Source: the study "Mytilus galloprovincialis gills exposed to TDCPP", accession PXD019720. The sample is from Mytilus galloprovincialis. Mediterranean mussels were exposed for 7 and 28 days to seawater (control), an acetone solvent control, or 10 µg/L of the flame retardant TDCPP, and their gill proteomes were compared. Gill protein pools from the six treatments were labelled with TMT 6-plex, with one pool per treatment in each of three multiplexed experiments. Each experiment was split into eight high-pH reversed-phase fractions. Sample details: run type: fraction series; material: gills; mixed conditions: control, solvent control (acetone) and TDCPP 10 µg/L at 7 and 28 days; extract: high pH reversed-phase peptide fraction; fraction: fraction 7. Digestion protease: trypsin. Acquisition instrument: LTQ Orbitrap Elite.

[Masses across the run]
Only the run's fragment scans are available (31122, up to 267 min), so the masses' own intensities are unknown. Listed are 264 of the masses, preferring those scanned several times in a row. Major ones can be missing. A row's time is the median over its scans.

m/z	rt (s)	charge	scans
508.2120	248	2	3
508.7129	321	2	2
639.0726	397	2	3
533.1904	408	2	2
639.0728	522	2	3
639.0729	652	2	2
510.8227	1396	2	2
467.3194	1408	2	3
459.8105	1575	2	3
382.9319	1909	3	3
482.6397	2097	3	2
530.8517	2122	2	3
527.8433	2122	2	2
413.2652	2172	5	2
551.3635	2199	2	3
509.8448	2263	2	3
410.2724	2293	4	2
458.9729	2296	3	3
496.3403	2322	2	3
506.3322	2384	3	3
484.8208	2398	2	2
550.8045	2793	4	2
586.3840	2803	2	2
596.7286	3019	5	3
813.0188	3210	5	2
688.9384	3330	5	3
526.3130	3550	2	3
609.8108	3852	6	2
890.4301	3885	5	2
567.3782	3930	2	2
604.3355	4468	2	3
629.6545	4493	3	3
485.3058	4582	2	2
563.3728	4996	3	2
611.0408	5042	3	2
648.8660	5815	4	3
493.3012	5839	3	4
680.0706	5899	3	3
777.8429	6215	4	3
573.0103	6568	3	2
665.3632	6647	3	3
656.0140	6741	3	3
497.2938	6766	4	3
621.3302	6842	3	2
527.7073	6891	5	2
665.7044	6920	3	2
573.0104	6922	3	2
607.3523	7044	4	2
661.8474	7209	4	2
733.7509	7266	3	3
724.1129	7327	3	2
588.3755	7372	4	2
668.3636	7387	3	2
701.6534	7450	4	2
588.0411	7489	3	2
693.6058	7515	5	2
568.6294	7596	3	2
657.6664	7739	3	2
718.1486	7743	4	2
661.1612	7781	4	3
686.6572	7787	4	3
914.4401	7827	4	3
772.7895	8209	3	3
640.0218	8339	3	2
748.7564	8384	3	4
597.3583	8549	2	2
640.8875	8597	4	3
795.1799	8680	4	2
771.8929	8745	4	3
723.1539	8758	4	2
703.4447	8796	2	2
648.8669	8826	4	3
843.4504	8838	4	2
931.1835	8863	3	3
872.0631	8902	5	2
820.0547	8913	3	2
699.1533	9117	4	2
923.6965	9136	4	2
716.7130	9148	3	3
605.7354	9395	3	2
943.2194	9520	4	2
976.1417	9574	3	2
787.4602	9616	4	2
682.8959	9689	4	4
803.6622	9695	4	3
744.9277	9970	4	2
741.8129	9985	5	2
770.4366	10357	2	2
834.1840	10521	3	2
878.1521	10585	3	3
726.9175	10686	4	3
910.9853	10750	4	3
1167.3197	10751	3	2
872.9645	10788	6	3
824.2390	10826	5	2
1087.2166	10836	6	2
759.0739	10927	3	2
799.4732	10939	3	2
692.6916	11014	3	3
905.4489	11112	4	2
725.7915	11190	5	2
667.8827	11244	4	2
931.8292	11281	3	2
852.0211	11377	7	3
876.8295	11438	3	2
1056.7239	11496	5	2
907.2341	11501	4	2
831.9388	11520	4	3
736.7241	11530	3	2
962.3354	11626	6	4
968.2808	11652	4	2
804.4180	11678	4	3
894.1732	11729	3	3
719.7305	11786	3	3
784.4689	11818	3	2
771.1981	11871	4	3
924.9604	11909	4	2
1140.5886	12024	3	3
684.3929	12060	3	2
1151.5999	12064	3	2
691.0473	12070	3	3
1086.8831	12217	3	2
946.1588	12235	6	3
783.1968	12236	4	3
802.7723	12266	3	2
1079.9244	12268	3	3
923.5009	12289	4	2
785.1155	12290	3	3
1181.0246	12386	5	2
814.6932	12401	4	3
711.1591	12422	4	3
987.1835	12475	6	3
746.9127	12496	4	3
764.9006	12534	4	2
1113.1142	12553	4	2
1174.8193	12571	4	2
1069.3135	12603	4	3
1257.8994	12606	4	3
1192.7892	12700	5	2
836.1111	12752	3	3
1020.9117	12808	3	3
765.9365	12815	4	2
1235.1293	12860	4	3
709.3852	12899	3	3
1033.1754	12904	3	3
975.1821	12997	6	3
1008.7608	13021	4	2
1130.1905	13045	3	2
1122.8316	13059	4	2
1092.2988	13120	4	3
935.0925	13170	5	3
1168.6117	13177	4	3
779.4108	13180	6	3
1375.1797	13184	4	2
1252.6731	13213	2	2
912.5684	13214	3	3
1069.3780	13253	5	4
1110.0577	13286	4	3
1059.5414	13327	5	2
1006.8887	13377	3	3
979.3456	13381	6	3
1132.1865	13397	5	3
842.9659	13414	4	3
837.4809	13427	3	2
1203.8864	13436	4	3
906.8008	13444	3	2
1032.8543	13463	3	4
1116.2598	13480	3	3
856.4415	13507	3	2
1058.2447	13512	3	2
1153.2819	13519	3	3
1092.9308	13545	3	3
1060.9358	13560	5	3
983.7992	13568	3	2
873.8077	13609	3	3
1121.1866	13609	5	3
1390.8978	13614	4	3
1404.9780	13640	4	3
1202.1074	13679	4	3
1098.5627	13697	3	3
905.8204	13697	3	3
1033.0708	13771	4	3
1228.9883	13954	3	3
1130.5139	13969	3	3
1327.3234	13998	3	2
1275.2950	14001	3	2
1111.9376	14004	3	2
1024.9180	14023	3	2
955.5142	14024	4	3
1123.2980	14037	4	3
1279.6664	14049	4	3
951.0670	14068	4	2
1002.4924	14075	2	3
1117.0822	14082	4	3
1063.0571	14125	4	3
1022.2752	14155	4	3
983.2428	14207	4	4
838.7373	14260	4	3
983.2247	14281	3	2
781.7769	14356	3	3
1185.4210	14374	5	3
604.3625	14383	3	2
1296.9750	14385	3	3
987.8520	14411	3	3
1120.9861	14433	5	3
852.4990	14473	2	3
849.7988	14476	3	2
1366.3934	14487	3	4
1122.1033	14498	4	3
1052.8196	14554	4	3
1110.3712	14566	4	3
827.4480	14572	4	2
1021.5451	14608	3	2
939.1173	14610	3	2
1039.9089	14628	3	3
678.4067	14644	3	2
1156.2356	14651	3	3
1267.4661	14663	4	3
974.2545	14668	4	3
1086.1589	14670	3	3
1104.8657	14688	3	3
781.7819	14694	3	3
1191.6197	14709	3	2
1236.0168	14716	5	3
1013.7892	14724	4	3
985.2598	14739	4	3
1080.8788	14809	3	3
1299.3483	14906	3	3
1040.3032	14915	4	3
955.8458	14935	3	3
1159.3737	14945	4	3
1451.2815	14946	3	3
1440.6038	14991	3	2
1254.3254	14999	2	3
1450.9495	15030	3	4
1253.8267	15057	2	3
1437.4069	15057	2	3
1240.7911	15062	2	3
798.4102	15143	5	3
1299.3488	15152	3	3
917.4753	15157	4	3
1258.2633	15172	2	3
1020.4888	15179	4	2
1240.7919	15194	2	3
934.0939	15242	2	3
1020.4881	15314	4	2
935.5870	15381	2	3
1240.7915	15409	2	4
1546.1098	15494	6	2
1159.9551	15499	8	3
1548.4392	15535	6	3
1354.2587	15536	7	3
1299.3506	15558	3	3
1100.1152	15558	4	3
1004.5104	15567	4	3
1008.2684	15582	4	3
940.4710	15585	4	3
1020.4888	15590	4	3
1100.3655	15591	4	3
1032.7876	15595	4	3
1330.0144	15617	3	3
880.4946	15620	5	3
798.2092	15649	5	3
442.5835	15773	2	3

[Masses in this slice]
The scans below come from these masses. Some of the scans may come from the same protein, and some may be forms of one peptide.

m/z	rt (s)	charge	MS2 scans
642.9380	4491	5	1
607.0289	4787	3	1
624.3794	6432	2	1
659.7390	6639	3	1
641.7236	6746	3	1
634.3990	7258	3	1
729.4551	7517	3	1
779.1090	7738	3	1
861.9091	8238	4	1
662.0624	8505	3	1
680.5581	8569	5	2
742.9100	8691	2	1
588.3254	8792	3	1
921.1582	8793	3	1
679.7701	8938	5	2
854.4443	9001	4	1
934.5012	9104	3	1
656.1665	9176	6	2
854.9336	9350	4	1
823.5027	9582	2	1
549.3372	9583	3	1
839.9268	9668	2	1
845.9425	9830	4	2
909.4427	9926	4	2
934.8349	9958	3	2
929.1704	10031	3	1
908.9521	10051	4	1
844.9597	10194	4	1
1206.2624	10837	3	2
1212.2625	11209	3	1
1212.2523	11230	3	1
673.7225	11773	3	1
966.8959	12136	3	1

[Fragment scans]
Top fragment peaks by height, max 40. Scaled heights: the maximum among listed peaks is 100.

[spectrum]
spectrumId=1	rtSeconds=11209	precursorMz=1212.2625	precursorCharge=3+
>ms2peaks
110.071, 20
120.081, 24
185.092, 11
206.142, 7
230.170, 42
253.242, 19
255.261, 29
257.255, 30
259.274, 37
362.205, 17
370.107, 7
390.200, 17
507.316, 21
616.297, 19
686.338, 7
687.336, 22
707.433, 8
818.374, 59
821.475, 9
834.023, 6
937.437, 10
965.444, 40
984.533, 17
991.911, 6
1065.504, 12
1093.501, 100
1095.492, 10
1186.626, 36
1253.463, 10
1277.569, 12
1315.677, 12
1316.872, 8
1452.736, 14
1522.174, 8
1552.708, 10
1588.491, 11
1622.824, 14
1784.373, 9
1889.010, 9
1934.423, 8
Assignments: 110.071: imm H, 120.081: imm F, 185.092: int PS, 230.170: intact tag, 362.205: a1, 390.200: b1, 507.316: y2, 616.297: b3, 687.336: b4, 707.433: y4, 818.374: b5, 821.475: y5, 965.444: b6, 984.533: y6, 1065.504: a7, 1093.501: b7, 1186.626: y8, 1315.677: y9, 1452.736: y10
Rank 1: (tmt)-C(cam)PEAMFQPSFLGMESAGLHETTYNSIMK(tmt)
Posterior probability: 0.90
Other possibilities: none found
From: a variant or close relative of Actin (MGAL_10B092169A, A0A8B6GYR0)

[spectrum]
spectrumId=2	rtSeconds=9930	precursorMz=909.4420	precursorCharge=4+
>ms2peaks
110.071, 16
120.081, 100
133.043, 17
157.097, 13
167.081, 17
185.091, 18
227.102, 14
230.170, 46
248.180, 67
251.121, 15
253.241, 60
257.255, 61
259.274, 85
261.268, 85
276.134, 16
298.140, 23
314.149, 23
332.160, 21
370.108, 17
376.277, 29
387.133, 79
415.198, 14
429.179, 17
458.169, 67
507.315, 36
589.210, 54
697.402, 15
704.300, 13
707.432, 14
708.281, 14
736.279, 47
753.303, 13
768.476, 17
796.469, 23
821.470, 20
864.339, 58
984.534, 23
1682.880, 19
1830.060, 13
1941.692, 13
Same neutral mass as scan 1, at another charge, but 21 min earlier. Recurring here: scan 1's y2, y4, y5 and y6.
Assignments: 110.071: imm H, 120.081: imm F, 133.043: imm C(cam), 230.170: intact tag, 376.277: y1, 507.315: y2, 707.432: y4, 821.470: y5, 984.534: y6
Rank 1: (tmt)-C(cam)PEAMFQPSFLGMESAGLHETTYNSIMK(tmt)
Posterior probability: 0.60
Other possibilities: none found
From: a variant or close relative of Actin (MGAL_10B092169A, A0A8B6GYR0), if the peptide is right

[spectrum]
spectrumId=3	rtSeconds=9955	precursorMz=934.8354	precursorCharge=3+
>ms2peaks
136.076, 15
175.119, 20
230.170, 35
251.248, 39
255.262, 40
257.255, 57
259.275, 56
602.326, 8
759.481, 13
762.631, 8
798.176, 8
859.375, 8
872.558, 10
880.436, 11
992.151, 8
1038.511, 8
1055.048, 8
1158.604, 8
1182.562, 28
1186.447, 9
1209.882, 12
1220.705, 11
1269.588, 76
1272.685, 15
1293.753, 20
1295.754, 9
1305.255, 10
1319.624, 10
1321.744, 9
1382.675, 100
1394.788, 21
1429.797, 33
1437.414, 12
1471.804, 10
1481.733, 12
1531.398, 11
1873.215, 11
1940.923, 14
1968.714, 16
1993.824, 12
Assignments: 136.076: imm Y, 175.119: y1, 230.170: intact tag, 602.326: y6, 759.481: b2, 872.558: b3, 880.436: y8, 1182.562: y12, 1220.705: b6, 1269.588: y13, 1293.753: a7, 1321.744: b7, 1382.675: y14, 1481.733: y15
Rank 1: (tmt)-K(tmt)D(cam)LYANTVLSGGSTMFAGIADR
Posterior probability: 0.40
Other possibilities: none found
From: a variant or close relative of Actin (MGAL_10B092169A, A0A8B6GYR0), if the peptide is right

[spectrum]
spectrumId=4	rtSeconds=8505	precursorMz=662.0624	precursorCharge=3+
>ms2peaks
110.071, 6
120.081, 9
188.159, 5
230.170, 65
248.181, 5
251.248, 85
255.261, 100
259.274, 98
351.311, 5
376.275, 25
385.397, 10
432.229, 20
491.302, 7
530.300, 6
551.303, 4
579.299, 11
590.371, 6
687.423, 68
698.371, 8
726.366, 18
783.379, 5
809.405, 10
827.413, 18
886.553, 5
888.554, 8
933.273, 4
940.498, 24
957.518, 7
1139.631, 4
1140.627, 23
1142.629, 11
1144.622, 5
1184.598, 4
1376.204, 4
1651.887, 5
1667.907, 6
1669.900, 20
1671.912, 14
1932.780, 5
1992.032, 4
Assignments: 120.081: imm F, 230.170: intact tag, 376.275: y1, 432.229: b2, 491.302: y2, 551.303: a3, 579.299: b3, 590.371: y3, 687.423: y4, 698.371: a4, 726.366: b4, 809.405: b5-H2O, 827.413: b5, 940.498: b6
Rank 1: (tmt)-SDFFTLK(tmt)PVDK(tmt)
Posterior probability: 0.99
Other possibilities: none found
From: SHSP domain-containing protein (MGAL_10B075222, A0A8B6DTY9)

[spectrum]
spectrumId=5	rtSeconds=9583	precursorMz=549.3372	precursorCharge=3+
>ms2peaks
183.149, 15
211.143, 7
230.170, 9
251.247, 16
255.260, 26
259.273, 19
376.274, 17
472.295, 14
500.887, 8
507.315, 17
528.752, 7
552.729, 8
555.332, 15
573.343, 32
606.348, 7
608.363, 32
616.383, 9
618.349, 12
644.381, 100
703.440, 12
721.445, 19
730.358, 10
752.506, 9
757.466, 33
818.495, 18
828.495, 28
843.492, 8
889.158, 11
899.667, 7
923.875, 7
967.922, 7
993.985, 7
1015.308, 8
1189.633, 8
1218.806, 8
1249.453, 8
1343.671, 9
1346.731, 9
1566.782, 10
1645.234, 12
Assignments: 183.149: int PL-CO, 211.143: int PL, 230.170: intact tag, 376.274: y1, 472.295: b2, 507.315: y2, 555.332: b3-H2O, 573.343: b3, 608.363: y3, 616.383: a4, 644.381: b4, 703.440: y4-H2O, 721.445: y4, 757.466: b5, 818.495: y5, 828.495: b6
Rank 1: (tmt)-EITALAPLTMK(tmt)
Posterior probability: 0.99
Other possibilities: none found
From: a variant or close relative of Actin (MGAL_10B092169A, A0A8B6GYR0)

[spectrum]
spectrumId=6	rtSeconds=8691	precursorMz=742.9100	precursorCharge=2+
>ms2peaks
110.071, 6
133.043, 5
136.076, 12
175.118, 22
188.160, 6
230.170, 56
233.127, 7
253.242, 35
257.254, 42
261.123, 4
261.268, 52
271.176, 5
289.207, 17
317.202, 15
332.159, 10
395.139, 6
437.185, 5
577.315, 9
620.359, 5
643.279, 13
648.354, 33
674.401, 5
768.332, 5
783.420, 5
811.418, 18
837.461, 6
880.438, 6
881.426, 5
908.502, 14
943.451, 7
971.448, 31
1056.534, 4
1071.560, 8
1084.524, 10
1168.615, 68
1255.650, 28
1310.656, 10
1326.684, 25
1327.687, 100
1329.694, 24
Assignments: 133.043: imm C(cam), 136.076: imm Y, 175.118: y1, 230.170: intact tag, 271.176: y2-NH3, 289.207: a1, 317.202: b1, 332.159: int PYA, 395.139: int AYC(cam), 437.185: int YC(cam)L, 577.315: b3, 620.359: a4, 648.354: b4, 674.401: y5, 768.332: int PYAYC(cam)L, 783.420: a5, 811.418: b5, 837.461: y6, 908.502: y7, 943.451: a6, 971.448: b6, 1056.534: a7, 1071.560: y8, 1084.524: b7, 1168.615: y9
Rank 1: (tmt)-SPYAYC(cam)LLIR
Posterior probability: 0.99
Other possibilities: none found
From: Coatomer subunit gamma (MGAL_10B001934, A0A8B6BSR2)

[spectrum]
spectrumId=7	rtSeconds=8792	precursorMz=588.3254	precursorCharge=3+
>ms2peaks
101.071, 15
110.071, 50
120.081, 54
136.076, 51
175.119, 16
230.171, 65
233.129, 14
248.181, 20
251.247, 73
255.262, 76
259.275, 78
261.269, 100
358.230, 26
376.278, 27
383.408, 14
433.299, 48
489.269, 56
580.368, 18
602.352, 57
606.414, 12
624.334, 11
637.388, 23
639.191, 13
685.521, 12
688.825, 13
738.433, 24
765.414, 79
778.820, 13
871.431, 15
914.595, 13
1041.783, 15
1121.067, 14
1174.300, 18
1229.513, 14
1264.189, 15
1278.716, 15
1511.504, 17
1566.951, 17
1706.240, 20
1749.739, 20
Assignments: 101.071: imm Q, 120.081: imm F, 136.076: imm Y, 230.171: intact tag, 358.230: b1, 376.278: y1, 433.299: y2, 489.269: b2, 580.368: y3, 602.352: b3, 637.388: y4, 738.433: y5, 765.414: b4
Rank 1: (tmt)-QMIYPYTGFGK(tmt)
Posterior probability: 0.99
Other possibilities: none found
From: Uncharacterized protein (MGAL_10B001469, A0A8B6CUP8)

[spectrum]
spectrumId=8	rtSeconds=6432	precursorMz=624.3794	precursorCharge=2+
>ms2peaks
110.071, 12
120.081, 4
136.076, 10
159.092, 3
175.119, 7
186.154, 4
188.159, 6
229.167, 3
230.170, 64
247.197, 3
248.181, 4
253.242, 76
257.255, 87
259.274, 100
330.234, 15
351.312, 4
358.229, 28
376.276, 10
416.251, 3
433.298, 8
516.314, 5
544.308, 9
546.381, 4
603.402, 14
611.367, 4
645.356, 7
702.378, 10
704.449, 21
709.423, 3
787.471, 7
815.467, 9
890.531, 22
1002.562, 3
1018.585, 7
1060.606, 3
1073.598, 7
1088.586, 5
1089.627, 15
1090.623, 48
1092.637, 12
Assignments: 159.092: imm W, 230.170: intact tag, 330.234: a1, 358.229: b1, 376.276: y1, 433.298: y2, 516.314: a2, 544.308: b2, 546.381: y3, 603.402: y4, 645.356: b3, 702.378: b4, 704.449: y5, 787.471: a5, 815.467: b5, 890.531: y6
Rank 1: (tmt)-QWTGLGK(tmt)
Posterior probability: 0.99
Other possibilities: none found
From: Phospholipid scramblase (MGAL_10B076445, A0A8B6E707)

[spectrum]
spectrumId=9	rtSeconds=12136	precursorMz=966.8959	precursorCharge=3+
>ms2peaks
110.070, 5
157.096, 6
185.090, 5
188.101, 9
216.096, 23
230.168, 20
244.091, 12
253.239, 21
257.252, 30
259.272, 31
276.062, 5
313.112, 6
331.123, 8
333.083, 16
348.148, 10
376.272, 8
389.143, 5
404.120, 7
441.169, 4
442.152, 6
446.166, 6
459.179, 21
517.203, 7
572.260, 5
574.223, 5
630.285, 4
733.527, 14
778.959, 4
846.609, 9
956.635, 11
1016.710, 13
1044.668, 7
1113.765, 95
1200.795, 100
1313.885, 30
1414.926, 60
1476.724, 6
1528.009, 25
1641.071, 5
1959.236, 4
Assignments: 157.096: int SP-CO, 185.090: int SP, 188.101: a2, 216.096: b2, 230.168: intact tag, 244.091: int DQ, 276.062: int C(cam)D, 313.112: b3-H2O, 331.123: b3, 333.083: int GC(cam)D, 376.272: y1, 389.143: int C(cam)DL, 404.120: int AGC(cam)D, 441.169: b4-H2O, 442.152: b4-NH3, 446.166: int GC(cam)DL, 459.179: b4, 572.260: b5, 733.527: y2, 846.609: y3, 1016.710: y5, 1113.765: y6, 1200.795: y7, 1313.885: y8, 1414.926: y9, 1528.009: y10
Rank 1: NTDQILGLAGC(cam)DLLTISPGLLK(tmt)K(tmt)
Posterior probability: 0.99
Other possibilities: none found
From: Transaldolase (MGAL_10B014335, A0A8B6FQW6)

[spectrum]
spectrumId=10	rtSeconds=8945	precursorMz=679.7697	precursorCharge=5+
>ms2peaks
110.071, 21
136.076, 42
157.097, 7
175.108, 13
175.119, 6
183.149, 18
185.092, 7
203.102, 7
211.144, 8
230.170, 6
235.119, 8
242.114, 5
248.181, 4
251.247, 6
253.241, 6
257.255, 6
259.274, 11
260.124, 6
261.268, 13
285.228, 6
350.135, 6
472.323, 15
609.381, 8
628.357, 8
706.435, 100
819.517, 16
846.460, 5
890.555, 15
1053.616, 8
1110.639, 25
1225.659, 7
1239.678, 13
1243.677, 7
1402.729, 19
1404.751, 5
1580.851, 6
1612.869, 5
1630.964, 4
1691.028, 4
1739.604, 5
Assignments: 110.071: imm H, 136.076: imm Y, 157.097: int GV, 175.119: y1, 183.149: int PI-CO, 211.144: int PI, 230.170: intact tag, 235.119: int PH, 350.135: int YEG, 472.323: y4, 609.381: y5, 706.435: y6, 819.517: y7, 890.555: y8, 1053.616: y9, 1110.639: y10, 1239.678: y11, 1612.869: y14
Rank 1: (tmt)-TTGIVLDSGDGVTHTVPIYEGYALPHAILR
Posterior probability: 0.90
Other possibilities: none found
From: a variant or close relative of Actin (MGAL_10B092169A, A0A8B6GYR0)

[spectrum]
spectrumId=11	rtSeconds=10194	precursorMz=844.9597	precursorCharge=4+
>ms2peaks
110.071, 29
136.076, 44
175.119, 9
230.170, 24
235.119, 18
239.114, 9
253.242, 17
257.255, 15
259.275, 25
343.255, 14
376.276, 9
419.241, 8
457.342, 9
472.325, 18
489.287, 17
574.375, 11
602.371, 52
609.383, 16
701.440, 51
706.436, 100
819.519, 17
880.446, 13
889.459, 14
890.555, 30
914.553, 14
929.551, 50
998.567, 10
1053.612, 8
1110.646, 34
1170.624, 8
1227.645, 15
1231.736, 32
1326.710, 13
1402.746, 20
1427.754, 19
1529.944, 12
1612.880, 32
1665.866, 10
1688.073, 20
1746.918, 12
Compared with scan 10, this peptide measures about 18.00 Da lighter. The peaks in common include that scan's y4, y5, y6, y7, y8, y9, y10 and y14.
Assignments: 110.071: imm H, 136.076: imm Y, 175.119: y1, 230.170: intact tag, 235.119: int PH, 239.114: int TH, 419.241: int ALPH, 472.325: y4, 489.287: b3, 574.375: a4, 602.371: b4, 609.383: y5, 701.440: b5, 706.436: y6, 819.519: y7, 890.555: y8, 929.551: b7, 998.567: b8, 1053.612: y9, 1110.646: y10, 1170.624: b10, 1227.645: b11, 1326.710: b12, 1402.746: y12, 1427.754: b13, 1612.880: y14, 1665.866: b15, 1746.918: b16-H2O
Rank 1: (tmt)-TTGIVLDS(-h2o)GDGVTHTVPIYEGYALPHAILR
Posterior probability: 0.75
Other possibilities: (tmt)-TTGIVLDSGD(-h2o)GVTHTVPIYEGYALPHAILR (0.10)
Positional isomers that this scan does not fully resolve.
From: a variant or close relative of Actin (MGAL_10B092169A, A0A8B6GYR0)

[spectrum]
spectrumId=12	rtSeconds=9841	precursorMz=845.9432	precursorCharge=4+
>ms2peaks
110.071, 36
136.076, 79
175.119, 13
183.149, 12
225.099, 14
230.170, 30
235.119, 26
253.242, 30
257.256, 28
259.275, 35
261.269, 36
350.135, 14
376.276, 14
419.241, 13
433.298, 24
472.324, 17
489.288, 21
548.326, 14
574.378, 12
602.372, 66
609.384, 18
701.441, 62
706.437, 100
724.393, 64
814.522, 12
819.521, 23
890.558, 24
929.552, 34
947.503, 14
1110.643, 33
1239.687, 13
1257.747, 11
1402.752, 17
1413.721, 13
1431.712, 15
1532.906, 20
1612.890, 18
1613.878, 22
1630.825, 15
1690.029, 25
Assignments: 110.071: imm H, 136.076: imm Y, 175.119: y1, 230.170: intact tag, 350.135: int YEG, 419.241: y3, 489.288: b3, 574.378: a4, 602.372: b4, 701.441: b5, 724.393: y6, 814.522: b6, 929.552: b7
Rank 1: (tmt)-TTGIVLDS(-h2o)GDGVSHTVPIYEGYALPHAIMR
Posterior probability: 0.15
Other possibilities: (tmt)-TTGIVLDSGDGVS(-h2o)HTVPIYEGYALPHAIMR (0.15); (tmt)-TTGIVLDSGDGVSHT(-h2o)VPIYEGYALPHAIMR (0.05)
Positional isomers that this scan does not fully resolve.
From: Actin (MGAL_10B092169A, A0A8B6GYR0), if the peptide is right

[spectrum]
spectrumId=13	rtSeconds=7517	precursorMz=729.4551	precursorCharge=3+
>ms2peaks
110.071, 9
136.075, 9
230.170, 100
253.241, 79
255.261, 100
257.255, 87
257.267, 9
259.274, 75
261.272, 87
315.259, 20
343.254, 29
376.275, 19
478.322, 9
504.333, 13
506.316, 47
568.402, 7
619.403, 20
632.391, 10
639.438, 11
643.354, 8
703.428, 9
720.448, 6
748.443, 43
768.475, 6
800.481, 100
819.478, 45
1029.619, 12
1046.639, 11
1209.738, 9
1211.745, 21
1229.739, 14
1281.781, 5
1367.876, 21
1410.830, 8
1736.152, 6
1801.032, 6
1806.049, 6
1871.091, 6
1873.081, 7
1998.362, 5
Assignments: 136.075: imm Y, 230.170: intact tag, 315.259: a1, 343.254: b1, 376.275: y1, 478.322: a2, 504.333: y2, 506.316: b2, 568.402: int PLK(tmt), 619.403: b3, 632.391: y3, 639.438: int APLK(tmt), 703.428: y4, 720.448: a4, 748.443: b4, 800.481: y5, 819.478: b5, 1029.619: b7, 1367.876: y8
Rank 1: (tmt)-LYIEAPLK(tmt)PAQQK(tmt)
Posterior probability: 0.99
Other possibilities: none found
From: SHSP domain-containing protein (MGAL_10B075222, A0A8B6DTY9)

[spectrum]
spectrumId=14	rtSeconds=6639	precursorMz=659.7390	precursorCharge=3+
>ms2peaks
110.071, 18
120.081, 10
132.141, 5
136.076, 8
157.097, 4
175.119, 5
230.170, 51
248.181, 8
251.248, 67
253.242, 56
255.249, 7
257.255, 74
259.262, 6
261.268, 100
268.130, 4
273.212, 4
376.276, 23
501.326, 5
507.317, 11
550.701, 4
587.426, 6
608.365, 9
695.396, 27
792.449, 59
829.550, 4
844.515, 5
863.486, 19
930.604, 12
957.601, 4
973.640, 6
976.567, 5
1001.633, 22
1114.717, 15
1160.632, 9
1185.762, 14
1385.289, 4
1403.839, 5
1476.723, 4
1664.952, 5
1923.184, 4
Assignments: 230.170: intact tag, 376.276: y1, 501.326: b5++, 507.317: y2, 587.426: b1, 608.365: y3, 695.396: y4, 792.449: y5, 829.550: b3, 863.486: y6, 930.604: b4, 973.640: a5, 976.567: y7, 1001.633: b5, 1114.717: b6, 1185.762: b7
Rank 1: (tmt)-K(tmt)EITALAPSTMK(tmt)
Posterior probability: 0.99
Other possibilities: none found
From: Actin (MGAL_10B092169A, A0A8B6GYR0)

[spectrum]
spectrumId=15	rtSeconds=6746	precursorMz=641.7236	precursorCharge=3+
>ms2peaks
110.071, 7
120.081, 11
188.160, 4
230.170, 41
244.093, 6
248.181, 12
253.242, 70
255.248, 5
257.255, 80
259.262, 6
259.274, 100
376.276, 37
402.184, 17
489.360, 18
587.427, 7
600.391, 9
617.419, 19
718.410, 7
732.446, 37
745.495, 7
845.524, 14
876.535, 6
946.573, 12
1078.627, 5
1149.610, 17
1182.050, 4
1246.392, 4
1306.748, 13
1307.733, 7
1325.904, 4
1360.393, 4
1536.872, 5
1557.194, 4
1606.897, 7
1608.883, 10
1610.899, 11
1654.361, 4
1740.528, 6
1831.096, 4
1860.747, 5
Assignments: 230.170: intact tag, 376.276: y1, 489.360: y2, 587.427: b1, 600.391: y3-NH3, 617.419: y3, 732.446: y4, 745.495: b3, 845.524: y5, 876.535: b4, 946.573: y6, 1078.627: b6, 1306.748: b8
Rank 1: (tmt)-K(tmt)SAMTTLDQLK(tmt)
Posterior probability: 0.99
Other possibilities: none found
From: Transaldolase (MGAL_10B014335, A0A8B6FQW6)

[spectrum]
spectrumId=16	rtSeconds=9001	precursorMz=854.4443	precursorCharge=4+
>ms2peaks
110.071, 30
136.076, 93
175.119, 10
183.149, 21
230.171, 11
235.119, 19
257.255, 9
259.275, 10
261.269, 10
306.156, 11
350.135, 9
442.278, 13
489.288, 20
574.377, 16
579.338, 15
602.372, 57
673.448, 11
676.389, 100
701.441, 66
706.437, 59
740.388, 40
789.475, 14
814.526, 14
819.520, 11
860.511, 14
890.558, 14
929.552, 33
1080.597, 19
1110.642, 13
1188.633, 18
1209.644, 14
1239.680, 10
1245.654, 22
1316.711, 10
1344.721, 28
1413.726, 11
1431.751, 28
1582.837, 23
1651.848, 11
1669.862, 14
Assignments: 110.071: imm H, 136.076: imm Y, 175.119: y1, 230.171: intact tag, 235.119: int PH, 306.156: int PHA, 350.135: int YEG, 442.278: y4-CH4SO, 489.288: b3, 574.377: a4, 579.338: y5-CH4SO, 602.372: b4, 673.448: a5, 676.389: y6-CH4SO, 701.441: b5, 740.388: y6, 789.475: y7-CH4SO, 814.526: b6, 860.511: y8-CH4SO, 929.552: b7, 1080.597: y10-CH4SO, 1188.633: b10, 1209.644: y11-CH4SO, 1245.654: b11, 1344.721: b12, 1431.751: b13, 1582.837: y14-CH4SO, 1651.848: b15-H2O, 1669.862: b15
Rank 1: (tmt)-TTGIVLDSGDGVSHTVPIYEGYALPHAIM(ox)R
Posterior probability: 0.85
Other possibilities: none found
From: Actin (MGAL_10B092169A, A0A8B6GYR0)

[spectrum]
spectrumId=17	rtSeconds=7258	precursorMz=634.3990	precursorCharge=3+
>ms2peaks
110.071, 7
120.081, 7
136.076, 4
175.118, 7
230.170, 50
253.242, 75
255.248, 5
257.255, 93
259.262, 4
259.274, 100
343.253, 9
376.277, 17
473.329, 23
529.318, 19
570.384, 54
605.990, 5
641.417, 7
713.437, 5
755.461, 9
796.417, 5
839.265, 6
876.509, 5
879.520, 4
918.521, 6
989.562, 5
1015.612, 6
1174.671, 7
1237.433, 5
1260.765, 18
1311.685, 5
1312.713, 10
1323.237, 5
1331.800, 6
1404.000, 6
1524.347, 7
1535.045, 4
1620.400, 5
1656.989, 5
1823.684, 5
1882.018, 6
Assignments: 120.081: imm F, 230.170: intact tag, 343.253: b1, 376.277: y1, 473.329: y2, 529.318: b3, 570.384: y3, 641.417: y4, 755.461: y5, 1015.612: y7, 1260.765: b7, 1331.800: b8
Rank 1: (tmt)-LADK(tmt)FINAPPK(tmt)
Posterior probability: 0.99
Other possibilities: none found
From: Troponin T, fast skeletal muscle (MGAL_10B040486, A0A8B6H8S1)

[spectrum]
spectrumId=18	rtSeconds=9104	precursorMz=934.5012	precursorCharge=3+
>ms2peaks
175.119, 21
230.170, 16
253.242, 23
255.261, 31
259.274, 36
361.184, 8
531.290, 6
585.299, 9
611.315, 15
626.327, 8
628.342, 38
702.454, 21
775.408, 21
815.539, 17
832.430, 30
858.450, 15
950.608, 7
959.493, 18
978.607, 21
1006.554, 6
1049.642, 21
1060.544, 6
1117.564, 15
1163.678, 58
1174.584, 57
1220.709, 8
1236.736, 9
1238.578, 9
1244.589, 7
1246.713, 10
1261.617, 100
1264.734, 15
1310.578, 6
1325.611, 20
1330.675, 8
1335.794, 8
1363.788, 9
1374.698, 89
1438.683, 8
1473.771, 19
Assignments: 175.119: y1, 230.170: intact tag, 361.184: y3, 531.290: y5, 611.315: y6-NH3, 628.342: y6, 702.454: b2, 775.408: y7, 815.539: b3, 858.450: y8-CH4SO, 950.608: a4, 959.493: y9-CH4SO, 978.607: b4, 1049.642: b5, 1060.544: y10-CH4SO, 1117.564: y11-CH4SO, 1163.678: b6, 1174.584: y12-CH4SO, 1236.736: a7, 1238.578: y12, 1246.713: b7-H2O, 1261.617: y13-CH4SO, 1264.734: b7, 1325.611: y13, 1335.794: a8, 1363.788: b8, 1374.698: y14-CH4SO, 1438.683: y14, 1473.771: y15-CH4SO
Rank 1: (tmt)-K(tmt)DLYANTVLSGGTTM(ox)FPGIADR
Posterior probability: 0.85
Other possibilities: none found
From: a variant or close relative of Actin (MGAL_10B092169A, A0A8B6GYR0)

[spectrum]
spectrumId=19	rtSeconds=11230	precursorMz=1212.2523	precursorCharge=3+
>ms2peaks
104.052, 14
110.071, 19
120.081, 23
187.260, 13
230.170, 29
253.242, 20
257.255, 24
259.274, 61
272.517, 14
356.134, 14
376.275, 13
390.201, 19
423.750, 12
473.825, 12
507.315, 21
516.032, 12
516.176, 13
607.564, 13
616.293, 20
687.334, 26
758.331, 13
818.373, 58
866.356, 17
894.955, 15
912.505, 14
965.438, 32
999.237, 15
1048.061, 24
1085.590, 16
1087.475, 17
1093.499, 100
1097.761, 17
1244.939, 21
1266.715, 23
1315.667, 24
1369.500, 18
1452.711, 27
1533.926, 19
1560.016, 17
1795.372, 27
Same precursor as scan 1 and at about the same time. The peaks in common include that scan's b3, b4, b5, b6, b7, y2, y9 and y10.
Assignments: 104.052: imm M, 110.071: imm H, 120.081: imm F, 230.170: intact tag, 376.275: y1, 390.201: b1, 507.315: y2, 616.293: b3, 687.334: b4, 818.373: b5, 965.438: b6, 1085.590: y7, 1093.499: b7, 1315.667: y9, 1452.711: y10
Rank 1: (tmt)-C(cam)PEAMFQPSFLGMESAGLHETTYNSIMK(tmt)
Posterior probability: 0.90
Other possibilities: none found
From: a variant or close relative of Actin (MGAL_10B092169A, A0A8B6GYR0)

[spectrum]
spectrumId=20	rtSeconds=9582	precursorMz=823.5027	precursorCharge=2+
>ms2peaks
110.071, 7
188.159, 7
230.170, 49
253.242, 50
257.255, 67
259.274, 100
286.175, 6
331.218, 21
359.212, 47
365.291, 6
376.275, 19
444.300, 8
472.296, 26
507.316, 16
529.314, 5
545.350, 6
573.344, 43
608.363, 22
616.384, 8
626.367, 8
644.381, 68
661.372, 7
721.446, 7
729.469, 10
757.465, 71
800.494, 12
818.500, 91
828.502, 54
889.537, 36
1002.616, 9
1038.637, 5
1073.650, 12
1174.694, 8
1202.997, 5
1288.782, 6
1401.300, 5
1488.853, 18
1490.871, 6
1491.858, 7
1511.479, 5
The same neutral mass as scan 5, at another charge and at about the same time. Recurring here: that scan's b4, b5, b6, y1, y2, y3, y4 and y5.
Assignments: 230.170: intact tag, 286.175: int ITA, 331.218: a1, 359.212: b1, 376.275: y1, 444.300: a2, 472.296: b2, 507.316: y2, 545.350: a3, 573.344: b3, 608.363: y3, 616.384: a4, 626.367: b4-H2O, 644.381: b4, 721.446: y4, 729.469: a5, 757.465: b5, 800.494: y5-H2O, 818.500: y5, 828.502: b6, 889.537: y6, 1002.616: y7, 1038.637: b8, 1073.650: y8, 1174.694: y9
Rank 1: (tmt)-EITALAPLTMK(tmt)
Posterior probability: 0.99
Other possibilities: none found
From: a variant or close relative of Actin (MGAL_10B092169A, A0A8B6GYR0)

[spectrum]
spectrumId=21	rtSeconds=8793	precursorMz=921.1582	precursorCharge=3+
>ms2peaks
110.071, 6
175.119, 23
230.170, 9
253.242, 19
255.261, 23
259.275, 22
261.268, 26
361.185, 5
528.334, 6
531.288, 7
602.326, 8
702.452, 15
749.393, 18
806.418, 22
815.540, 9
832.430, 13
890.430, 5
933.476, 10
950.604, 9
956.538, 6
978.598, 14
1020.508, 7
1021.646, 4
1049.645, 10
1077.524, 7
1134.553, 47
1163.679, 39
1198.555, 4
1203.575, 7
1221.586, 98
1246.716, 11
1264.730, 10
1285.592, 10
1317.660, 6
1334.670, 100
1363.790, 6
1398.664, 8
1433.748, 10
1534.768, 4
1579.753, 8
Assignments: 175.119: y1, 230.170: intact tag, 361.185: y3, 531.288: y5, 602.326: y6, 702.452: b2, 749.393: y7, 815.540: b3, 832.430: y8-CH4SO, 933.476: y9-CH4SO, 950.604: a4, 978.598: b4, 1020.508: y10-CH4SO, 1021.646: a5, 1049.645: b5, 1134.553: y12-CH4SO, 1163.679: b6, 1198.555: y12, 1221.586: y13-CH4SO, 1246.716: b7-H2O, 1264.730: b7, 1285.592: y13, 1334.670: y14-CH4SO, 1363.790: b8, 1398.664: y14
Rank 1: (tmt)-K(tmt)DLYANTVLSGGSTM(ox)FAGIADR
Posterior probability: 0.99
Other possibilities: none found
From: a variant or close relative of Actin (MGAL_10B092169A, A0A8B6GYR0)

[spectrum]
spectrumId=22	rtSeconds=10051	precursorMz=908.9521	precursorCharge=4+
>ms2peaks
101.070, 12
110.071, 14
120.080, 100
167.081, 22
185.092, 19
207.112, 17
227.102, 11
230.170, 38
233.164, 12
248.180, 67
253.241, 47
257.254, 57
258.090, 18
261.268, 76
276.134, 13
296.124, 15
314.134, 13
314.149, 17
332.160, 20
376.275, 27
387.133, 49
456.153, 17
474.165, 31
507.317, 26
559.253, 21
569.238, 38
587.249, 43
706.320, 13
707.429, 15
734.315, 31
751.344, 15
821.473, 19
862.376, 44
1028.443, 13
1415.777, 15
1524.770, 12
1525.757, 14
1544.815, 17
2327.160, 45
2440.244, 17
Assignments: 101.070: imm Q, 110.071: imm H, 120.080: imm F, 230.170: intact tag, 376.275: y1, 507.317: y2, 707.429: y4, 821.473: y5
Rank 1: (tmt)-C(cam)PESLFQPSFLGMESAGIHETTYNSIMK(tmt)
Posterior probability: 0.60
Other possibilities: none found
From: a variant or close relative of Actin (MGAL_10B092169A, A0A8B6GYR0), if the peptide is right

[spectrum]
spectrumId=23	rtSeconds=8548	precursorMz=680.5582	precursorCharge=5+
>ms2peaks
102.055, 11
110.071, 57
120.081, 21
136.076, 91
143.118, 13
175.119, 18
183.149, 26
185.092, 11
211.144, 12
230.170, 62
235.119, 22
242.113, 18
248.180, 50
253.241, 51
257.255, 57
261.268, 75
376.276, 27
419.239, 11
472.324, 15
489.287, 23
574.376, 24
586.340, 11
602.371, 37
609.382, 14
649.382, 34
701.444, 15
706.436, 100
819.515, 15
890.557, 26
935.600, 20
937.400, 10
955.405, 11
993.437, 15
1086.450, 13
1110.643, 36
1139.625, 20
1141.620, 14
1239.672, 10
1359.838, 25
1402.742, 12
Assignments: 102.055: imm E, 110.071: imm H, 136.076: imm Y, 175.119: y1, 183.149: int PI-CO, 211.144: int PI, 230.170: intact tag, 235.119: int PH, 419.239: int ALPH, 472.324: y4, 489.287: b3, 574.376: a4, 602.371: b4, 609.382: y5, 701.444: b5, 706.436: y6, 819.515: y7, 890.557: y8, 1110.643: y10, 1402.742: y12
Rank 1: (tmt)-TTGIVMDSGDGVSHTVPIYEGYALPHAILR
Posterior probability: 0.90
Other possibilities: none found
From: a variant or close relative of Actin (MGAL_10B092169A, A0A8B6GYR0)

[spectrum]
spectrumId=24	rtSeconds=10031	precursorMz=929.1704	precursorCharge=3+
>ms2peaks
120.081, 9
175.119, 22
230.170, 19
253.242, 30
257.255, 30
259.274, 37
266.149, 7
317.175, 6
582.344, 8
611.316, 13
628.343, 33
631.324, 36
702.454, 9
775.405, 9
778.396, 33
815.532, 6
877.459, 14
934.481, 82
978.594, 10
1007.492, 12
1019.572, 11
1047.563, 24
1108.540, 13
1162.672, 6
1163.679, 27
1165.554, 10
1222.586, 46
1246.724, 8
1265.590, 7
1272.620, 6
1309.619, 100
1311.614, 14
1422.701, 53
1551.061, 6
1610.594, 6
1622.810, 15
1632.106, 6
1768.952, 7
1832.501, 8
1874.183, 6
Against scan 18, this peptide measures about 15.99 Da lighter. Recurring here: that scan's b2, b3, b4, b6, y1, y6 and y7. Moved by the same mass: scan 18's y12 to 1222.586, y13 to 1309.619, y14 to 1422.701.
Assignments: 120.081: imm F, 175.119: y1, 230.170: intact tag, 266.149: y5++, 582.344: b6++, 611.316: y6-NH3, 628.343: y6, 702.454: b2, 775.405: y7, 815.532: b3, 978.594: b4, 1007.492: y9, 1108.540: y10, 1163.679: b6, 1165.554: y11, 1222.586: y12, 1246.724: b7-H2O, 1309.619: y13, 1422.701: y14, 1622.810: y16
Rank 1: (tmt)-K(tmt)DLYANTVLSGGTTMFPGIADR
Posterior probability: 0.99
Other possibilities: none found
From: a variant or close relative of Actin (MGAL_10B092169A, A0A8B6GYR0)

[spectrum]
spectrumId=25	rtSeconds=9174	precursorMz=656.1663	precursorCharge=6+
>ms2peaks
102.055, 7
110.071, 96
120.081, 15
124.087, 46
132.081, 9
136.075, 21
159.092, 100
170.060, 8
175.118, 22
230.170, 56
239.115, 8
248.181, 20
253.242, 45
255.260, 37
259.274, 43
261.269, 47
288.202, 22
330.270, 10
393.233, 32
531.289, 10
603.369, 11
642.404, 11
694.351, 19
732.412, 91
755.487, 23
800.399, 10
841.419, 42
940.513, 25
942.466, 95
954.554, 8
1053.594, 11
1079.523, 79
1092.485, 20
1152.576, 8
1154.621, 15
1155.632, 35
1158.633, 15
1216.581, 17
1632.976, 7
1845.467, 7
Assignments: no assignments
Rank 1: not identified

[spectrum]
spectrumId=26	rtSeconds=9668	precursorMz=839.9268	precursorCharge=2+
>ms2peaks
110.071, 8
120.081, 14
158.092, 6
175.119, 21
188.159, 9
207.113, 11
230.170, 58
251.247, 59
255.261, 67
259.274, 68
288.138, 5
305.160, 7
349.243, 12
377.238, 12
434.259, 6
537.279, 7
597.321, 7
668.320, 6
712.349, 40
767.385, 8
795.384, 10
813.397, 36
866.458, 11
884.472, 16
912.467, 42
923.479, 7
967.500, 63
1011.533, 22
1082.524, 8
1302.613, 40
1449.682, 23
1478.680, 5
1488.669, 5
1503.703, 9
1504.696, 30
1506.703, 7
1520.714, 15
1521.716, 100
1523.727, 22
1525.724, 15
Assignments: 120.081: imm F, 158.092: y1-NH3, 175.119: y1, 230.170: intact tag, 288.138: int VMG, 305.160: y2-NH3, 349.243: a1, 377.238: b1, 434.259: b2, 537.279: y5, 597.321: b3, 668.320: y6, 712.349: b4, 767.385: y7, 795.384: b5-H2O, 813.397: b5, 866.458: y8, 884.472: a6, 912.467: b6, 967.500: y9, 1011.533: b7, 1082.524: y10, 1302.613: y12
Rank 1: (tmt)-FGYDTVVMGASFR
Posterior probability: 0.99
Other possibilities: none found
From: Transaldolase (MGAL_10B014335, A0A8B6FQW6)

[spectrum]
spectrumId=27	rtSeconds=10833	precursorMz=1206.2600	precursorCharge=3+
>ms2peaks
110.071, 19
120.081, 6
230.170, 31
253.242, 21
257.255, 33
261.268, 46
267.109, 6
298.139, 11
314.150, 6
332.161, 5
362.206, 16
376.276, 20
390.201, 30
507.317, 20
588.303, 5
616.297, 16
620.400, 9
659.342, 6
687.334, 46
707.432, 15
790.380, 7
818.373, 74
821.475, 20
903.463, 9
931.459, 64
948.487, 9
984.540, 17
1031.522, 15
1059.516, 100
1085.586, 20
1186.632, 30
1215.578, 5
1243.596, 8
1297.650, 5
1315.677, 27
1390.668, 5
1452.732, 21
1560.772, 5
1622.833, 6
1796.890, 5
Assignments: 110.071: imm H, 120.081: imm F, 230.170: intact tag, 267.109: int HE, 298.139: int PEA, 314.150: int PSF-H2O, 332.161: int PSF, 362.206: a1, 376.276: y1, 390.201: b1, 507.317: y2, 588.303: a3, 616.297: b3, 620.400: y3, 659.342: a4, 687.334: b4, 707.432: y4, 790.380: a5, 818.373: b5, 821.475: y5, 903.463: a6, 931.459: b6, 984.540: y6, 1031.522: a7, 1059.516: b7, 1085.586: y7, 1186.632: y8, 1243.596: b9, 1315.677: y9, 1390.668: b10, 1452.732: y10, 1560.772: b12, 1622.833: y12
Rank 1: (tmt)-C(cam)PEAMLQPSFLGM(ox)ESAGLHETTYNSIMK(tmt)
Posterior probability: 0.65
Other possibilities: (tmt)-C(cam)PEAMLQPSFLGMESSGLHETTYNSIMK(tmt) (0.20)
Another sequence also explains some of the peaks.

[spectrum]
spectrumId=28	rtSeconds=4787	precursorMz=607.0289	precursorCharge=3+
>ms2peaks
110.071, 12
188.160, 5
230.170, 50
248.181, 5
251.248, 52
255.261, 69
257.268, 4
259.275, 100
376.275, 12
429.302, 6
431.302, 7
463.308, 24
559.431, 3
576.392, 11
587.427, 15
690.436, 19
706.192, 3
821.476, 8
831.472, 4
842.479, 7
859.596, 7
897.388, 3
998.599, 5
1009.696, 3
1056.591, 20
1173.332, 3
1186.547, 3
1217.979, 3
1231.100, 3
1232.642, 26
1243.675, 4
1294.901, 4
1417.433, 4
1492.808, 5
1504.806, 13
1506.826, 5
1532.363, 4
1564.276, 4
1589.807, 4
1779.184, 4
Assignments: 230.170: intact tag, 376.275: y1, 463.308: y2, 559.431: a1, 576.392: y3, 587.427: b1, 690.436: y4, 821.476: y5, 998.599: b5, 1232.642: y9, 1243.675: b7
Rank 1: (tmt)-K(tmt)PANEMNLSK(tmt)
Posterior probability: 0.99
Other possibilities: none found
From: Uncharacterized protein (AM593_08280, A0A3L5TT80)

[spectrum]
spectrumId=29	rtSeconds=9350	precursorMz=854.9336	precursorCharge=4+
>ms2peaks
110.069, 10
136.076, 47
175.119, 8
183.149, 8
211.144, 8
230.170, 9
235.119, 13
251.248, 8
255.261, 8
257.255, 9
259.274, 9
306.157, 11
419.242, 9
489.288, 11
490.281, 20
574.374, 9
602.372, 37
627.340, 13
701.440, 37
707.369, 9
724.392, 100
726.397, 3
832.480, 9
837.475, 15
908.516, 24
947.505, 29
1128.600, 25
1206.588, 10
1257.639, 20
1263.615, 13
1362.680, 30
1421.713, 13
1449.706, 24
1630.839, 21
Assignments: 110.069: imm H, 136.076: imm Y, 175.119: y1, 183.149: int PI-CO, 211.144: int PI, 230.170: intact tag, 235.119: int PH, 306.157: y2, 419.242: y3, 489.288: b3, 490.281: y4, 574.374: a4, 602.372: b4, 627.340: y5, 701.440: b5, 707.369: y6-NH3, 724.392: y6, 832.480: b6, 837.475: y7, 908.516: y8, 947.505: b7, 1128.600: y10, 1206.588: b10, 1257.639: y11, 1263.615: b11, 1362.680: b12, 1421.713: a13, 1449.706: b13, 1630.839: y14
Rank 1: (tmt)-TTGIVMDSGDGVSHTVPIYEGYALPHAIMR
Posterior probability: 0.99
Other possibilities: none found
From: a variant or close relative of Actin (MGAL_10B092169A, A0A8B6GYR0)

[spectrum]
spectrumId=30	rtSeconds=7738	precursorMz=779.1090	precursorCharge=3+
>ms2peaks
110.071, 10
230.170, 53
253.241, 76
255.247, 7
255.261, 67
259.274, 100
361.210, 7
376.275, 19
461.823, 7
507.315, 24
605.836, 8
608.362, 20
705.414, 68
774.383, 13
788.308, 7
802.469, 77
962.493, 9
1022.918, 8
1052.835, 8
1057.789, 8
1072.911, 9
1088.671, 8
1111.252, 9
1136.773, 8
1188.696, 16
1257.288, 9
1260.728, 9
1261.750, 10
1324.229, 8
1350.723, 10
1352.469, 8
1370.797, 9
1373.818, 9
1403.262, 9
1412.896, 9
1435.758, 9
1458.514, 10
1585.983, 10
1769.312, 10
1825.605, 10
Assignments: 230.170: intact tag, 361.210: b1, 376.275: y1, 507.315: y2, 608.362: y3, 705.414: y4, 802.469: y5, 962.493: y6, 1260.728: b7, 1373.818: b8
Rank 1: (tmt)-MQK(tmt)EITALC(cam)PPTMK(tmt)
Posterior probability: 0.99
Other possibilities: none found
From: a variant or close relative of Actin (MGAL_10B092169A, A0A8B6GYR0)

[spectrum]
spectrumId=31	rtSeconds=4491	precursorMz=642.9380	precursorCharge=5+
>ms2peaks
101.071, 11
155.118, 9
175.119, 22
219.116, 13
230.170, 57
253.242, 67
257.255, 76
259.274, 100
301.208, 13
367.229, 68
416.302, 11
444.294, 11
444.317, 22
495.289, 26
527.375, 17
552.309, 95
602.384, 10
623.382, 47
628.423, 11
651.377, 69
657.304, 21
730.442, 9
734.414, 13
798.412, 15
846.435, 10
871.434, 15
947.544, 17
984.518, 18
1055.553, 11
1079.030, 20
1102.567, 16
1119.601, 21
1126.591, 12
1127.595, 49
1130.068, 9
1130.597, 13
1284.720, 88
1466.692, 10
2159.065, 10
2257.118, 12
Assignments: 101.071: imm Q, 175.119: y1, 230.170: intact tag, 367.229: b1, 495.289: b2, 552.309: b3, 602.384: y3-NH3, 623.382: a4, 651.377: b4, 730.442: y4-NH3, 734.414: b5-CH4SO, 798.412: b5, 947.544: y6, 1102.567: y8-NH3, 1119.601: y8
Rank 1: (tmt)-HQGVM(ox)VGMGQK(tmt)DSYVGDEAQSK(tmt)R
Posterior probability: 0.85
Other possibilities: none found
From: Actin (MGAL_10B092169A, A0A8B6GYR0)

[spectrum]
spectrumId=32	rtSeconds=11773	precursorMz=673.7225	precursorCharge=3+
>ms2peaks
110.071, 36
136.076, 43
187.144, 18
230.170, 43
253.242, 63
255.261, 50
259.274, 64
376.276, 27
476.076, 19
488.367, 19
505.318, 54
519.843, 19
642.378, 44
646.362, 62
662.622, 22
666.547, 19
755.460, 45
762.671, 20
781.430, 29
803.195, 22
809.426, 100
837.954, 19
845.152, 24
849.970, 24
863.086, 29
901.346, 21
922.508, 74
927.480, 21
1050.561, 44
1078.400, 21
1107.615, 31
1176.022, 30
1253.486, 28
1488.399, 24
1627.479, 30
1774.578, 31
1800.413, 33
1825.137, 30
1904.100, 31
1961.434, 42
Assignments: 110.071: imm H, 136.076: imm Y, 230.170: intact tag, 376.276: y1, 505.318: y2, 642.378: y3, 646.362: b4, 755.460: y4, 781.430: a5, 809.426: b5, 922.508: b6, 1050.561: b7
Rank 1: (tmt)-DLTSYLQTLLHEK(tmt)
Posterior probability: 0.99
Other possibilities: none found
From: a variant or close relative of Actin (MGAL_10B092169A, A0A8B6GYR0)

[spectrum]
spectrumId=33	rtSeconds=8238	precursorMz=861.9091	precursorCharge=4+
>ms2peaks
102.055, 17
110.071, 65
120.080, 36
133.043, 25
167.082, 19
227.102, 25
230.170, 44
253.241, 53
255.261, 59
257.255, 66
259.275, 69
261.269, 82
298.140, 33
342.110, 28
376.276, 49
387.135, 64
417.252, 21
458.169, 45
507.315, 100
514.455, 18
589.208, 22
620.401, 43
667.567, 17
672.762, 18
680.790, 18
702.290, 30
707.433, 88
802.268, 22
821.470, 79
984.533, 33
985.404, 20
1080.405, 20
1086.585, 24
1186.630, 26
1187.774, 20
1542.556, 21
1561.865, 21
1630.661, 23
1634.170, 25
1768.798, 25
Assignments: 102.055: imm E, 110.071: imm H, 120.080: imm F, 133.043: a1, 227.102: int PE, 230.170: intact tag, 298.140: int PEA, 376.276: y1, 387.135: b3, 458.169: b4, 507.315: y2, 589.208: b5, 620.401: y3, 702.290: b6, 707.433: y4, 821.470: y5, 984.533: y6, 1186.630: y8
Rank 1: C(cam)PEAMLQPSFLGM(ox)ESQGLHETTYNSIMK(tmt)
Posterior probability: 0.55
Other possibilities: C(cam)PEAMLQP(ox)SFLGMESQGLHETTYNSIMK(tmt) (0.30)
Positional isomers that this scan does not fully resolve.
From: a variant or close relative of Actin (MGAL_10B092169A, A0A8B6GYR0)

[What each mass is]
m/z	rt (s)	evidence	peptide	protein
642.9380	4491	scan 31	(tmt)-HQGVM(ox)VGMGQK(tmt)DSYVGDEAQSK(tmt)R	Actin (A0A8B6GYR0)
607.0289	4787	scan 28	(tmt)-K(tmt)PANEMNLSK(tmt)	Uncharacterized protein (A0A3L5TT80)
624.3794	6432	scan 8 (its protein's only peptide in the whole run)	(tmt)-QWTGLGK(tmt)	Phospholipid scramblase (A0A8B6E707) (rests on one peptide)
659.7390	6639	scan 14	(tmt)-K(tmt)EITALAPSTMK(tmt)	Actin (A0A8B6GYR0)
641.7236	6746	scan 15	(tmt)-K(tmt)SAMTTLDQLK(tmt)	Transaldolase (A0A8B6FQW6)
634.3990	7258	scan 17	(tmt)-LADK(tmt)FINAPPK(tmt)	Troponin T, fast skeletal muscle (A0A8B6H8S1)
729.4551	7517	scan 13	(tmt)-LYIEAPLK(tmt)PAQQK(tmt)	SHSP domain-containing protein (A0A8B6DTY9)
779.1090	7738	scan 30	(tmt)-MQK(tmt)EITALC(cam)PPTMK(tmt)	a variant or close relative of Actin (A0A8B6GYR0)
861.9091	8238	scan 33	C(cam)PEAMLQPSFLGM(ox)ESQGLHETTYNSIMK(tmt) (site uncertain)	a variant or close relative of Actin (A0A8B6GYR0)
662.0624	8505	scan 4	(tmt)-SDFFTLK(tmt)PVDK(tmt)	SHSP domain-containing protein (A0A8B6DTY9)
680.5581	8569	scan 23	(tmt)-TTGIVMDSGDGVSHTVPIYEGYALPHAILR	a variant or close relative of Actin (A0A8B6GYR0)
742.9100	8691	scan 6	(tmt)-SPYAYC(cam)LLIR	Coatomer subunit gamma (A0A8B6BSR2)
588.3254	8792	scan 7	(tmt)-QMIYPYTGFGK(tmt)	Uncharacterized protein (A0A8B6CUP8)
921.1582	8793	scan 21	(tmt)-K(tmt)DLYANTVLSGGSTM(ox)FAGIADR	a variant or close relative of Actin (A0A8B6GYR0)
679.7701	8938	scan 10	(tmt)-TTGIVLDSGDGVTHTVPIYEGYALPHAILR	a variant or close relative of Actin (A0A8B6GYR0)
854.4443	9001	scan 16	(tmt)-TTGIVLDSGDGVSHTVPIYEGYALPHAIM(ox)R	Actin (A0A8B6GYR0)
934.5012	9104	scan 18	(tmt)-K(tmt)DLYANTVLSGGTTM(ox)FPGIADR	a variant or close relative of Actin (A0A8B6GYR0)
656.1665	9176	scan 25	unknown	-
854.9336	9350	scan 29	(tmt)-TTGIVMDSGDGVSHTVPIYEGYALPHAIMR	a variant or close relative of Actin (A0A8B6GYR0)
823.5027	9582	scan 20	(tmt)-EITALAPLTMK(tmt)	a variant or close relative of Actin (A0A8B6GYR0)
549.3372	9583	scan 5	(tmt)-EITALAPLTMK(tmt)	a variant or close relative of Actin (A0A8B6GYR0)
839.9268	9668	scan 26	(tmt)-FGYDTVVMGASFR	Transaldolase (A0A8B6FQW6)
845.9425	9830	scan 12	(tmt)-TTGIVLDS(-h2o)GDGVSHTVPIYEGYALPHAIMR (only a guess)	Actin (A0A8B6GYR0), if the peptide is right
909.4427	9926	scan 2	(tmt)-C(cam)PEAMFQPSFLGMESAGLHETTYNSIMK(tmt) (uncertain)	a variant or close relative of Actin (A0A8B6GYR0), if the peptide is right
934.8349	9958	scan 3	(tmt)-K(tmt)D(cam)LYANTVLSGGSTMFAGIADR (only a guess)	a variant or close relative of Actin (A0A8B6GYR0), if the peptide is right
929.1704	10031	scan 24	(tmt)-K(tmt)DLYANTVLSGGTTMFPGIADR	a variant or close relative of Actin (A0A8B6GYR0)
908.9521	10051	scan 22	(tmt)-C(cam)PESLFQPSFLGMESAGIHETTYNSIMK(tmt) (uncertain)	a variant or close relative of Actin (A0A8B6GYR0), if the peptide is right
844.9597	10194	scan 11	(tmt)-TTGIVLDS(-h2o)GDGVTHTVPIYEGYALPHAILR (site uncertain)	a variant or close relative of Actin (A0A8B6GYR0)
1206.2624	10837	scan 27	(tmt)-C(cam)PEAMLQPSFLGM(ox)ESAGLHETTYNSIMK(tmt) (uncertain)	-
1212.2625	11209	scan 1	(tmt)-C(cam)PEAMFQPSFLGMESAGLHETTYNSIMK(tmt)	a variant or close relative of Actin (A0A8B6GYR0)
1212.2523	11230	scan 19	(tmt)-C(cam)PEAMFQPSFLGMESAGLHETTYNSIMK(tmt)	a variant or close relative of Actin (A0A8B6GYR0)
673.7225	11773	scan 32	(tmt)-DLTSYLQTLLHEK(tmt)	a variant or close relative of Actin (A0A8B6GYR0)
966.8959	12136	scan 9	NTDQILGLAGC(cam)DLLTISPGLLK(tmt)K(tmt)	Transaldolase (A0A8B6FQW6)

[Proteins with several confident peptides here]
- Scans 1, 5, 10, 11, 14, 16, 18, 19, 20, 21, 23, 24, 29, 30, 31, 32 and 33: 13 peptides of Actin (MGAL_10B092169A, A0A8B6GYR0) or of its close relatives. Scans 2, 3, 12 and 22 may belong here too.
- Scans 4 and 13: 2 peptides of SHSP domain-containing protein (MGAL_10B075222, A0A8B6DTY9). These scans cover residues 50-60 and 286-298 of its 337 residues.
- Scans 9, 15 and 26: 3 peptides of Transaldolase (MGAL_10B014335, A0A8B6FQW6). These scans cover residues 8-18 and 226-261 of its 330 residues.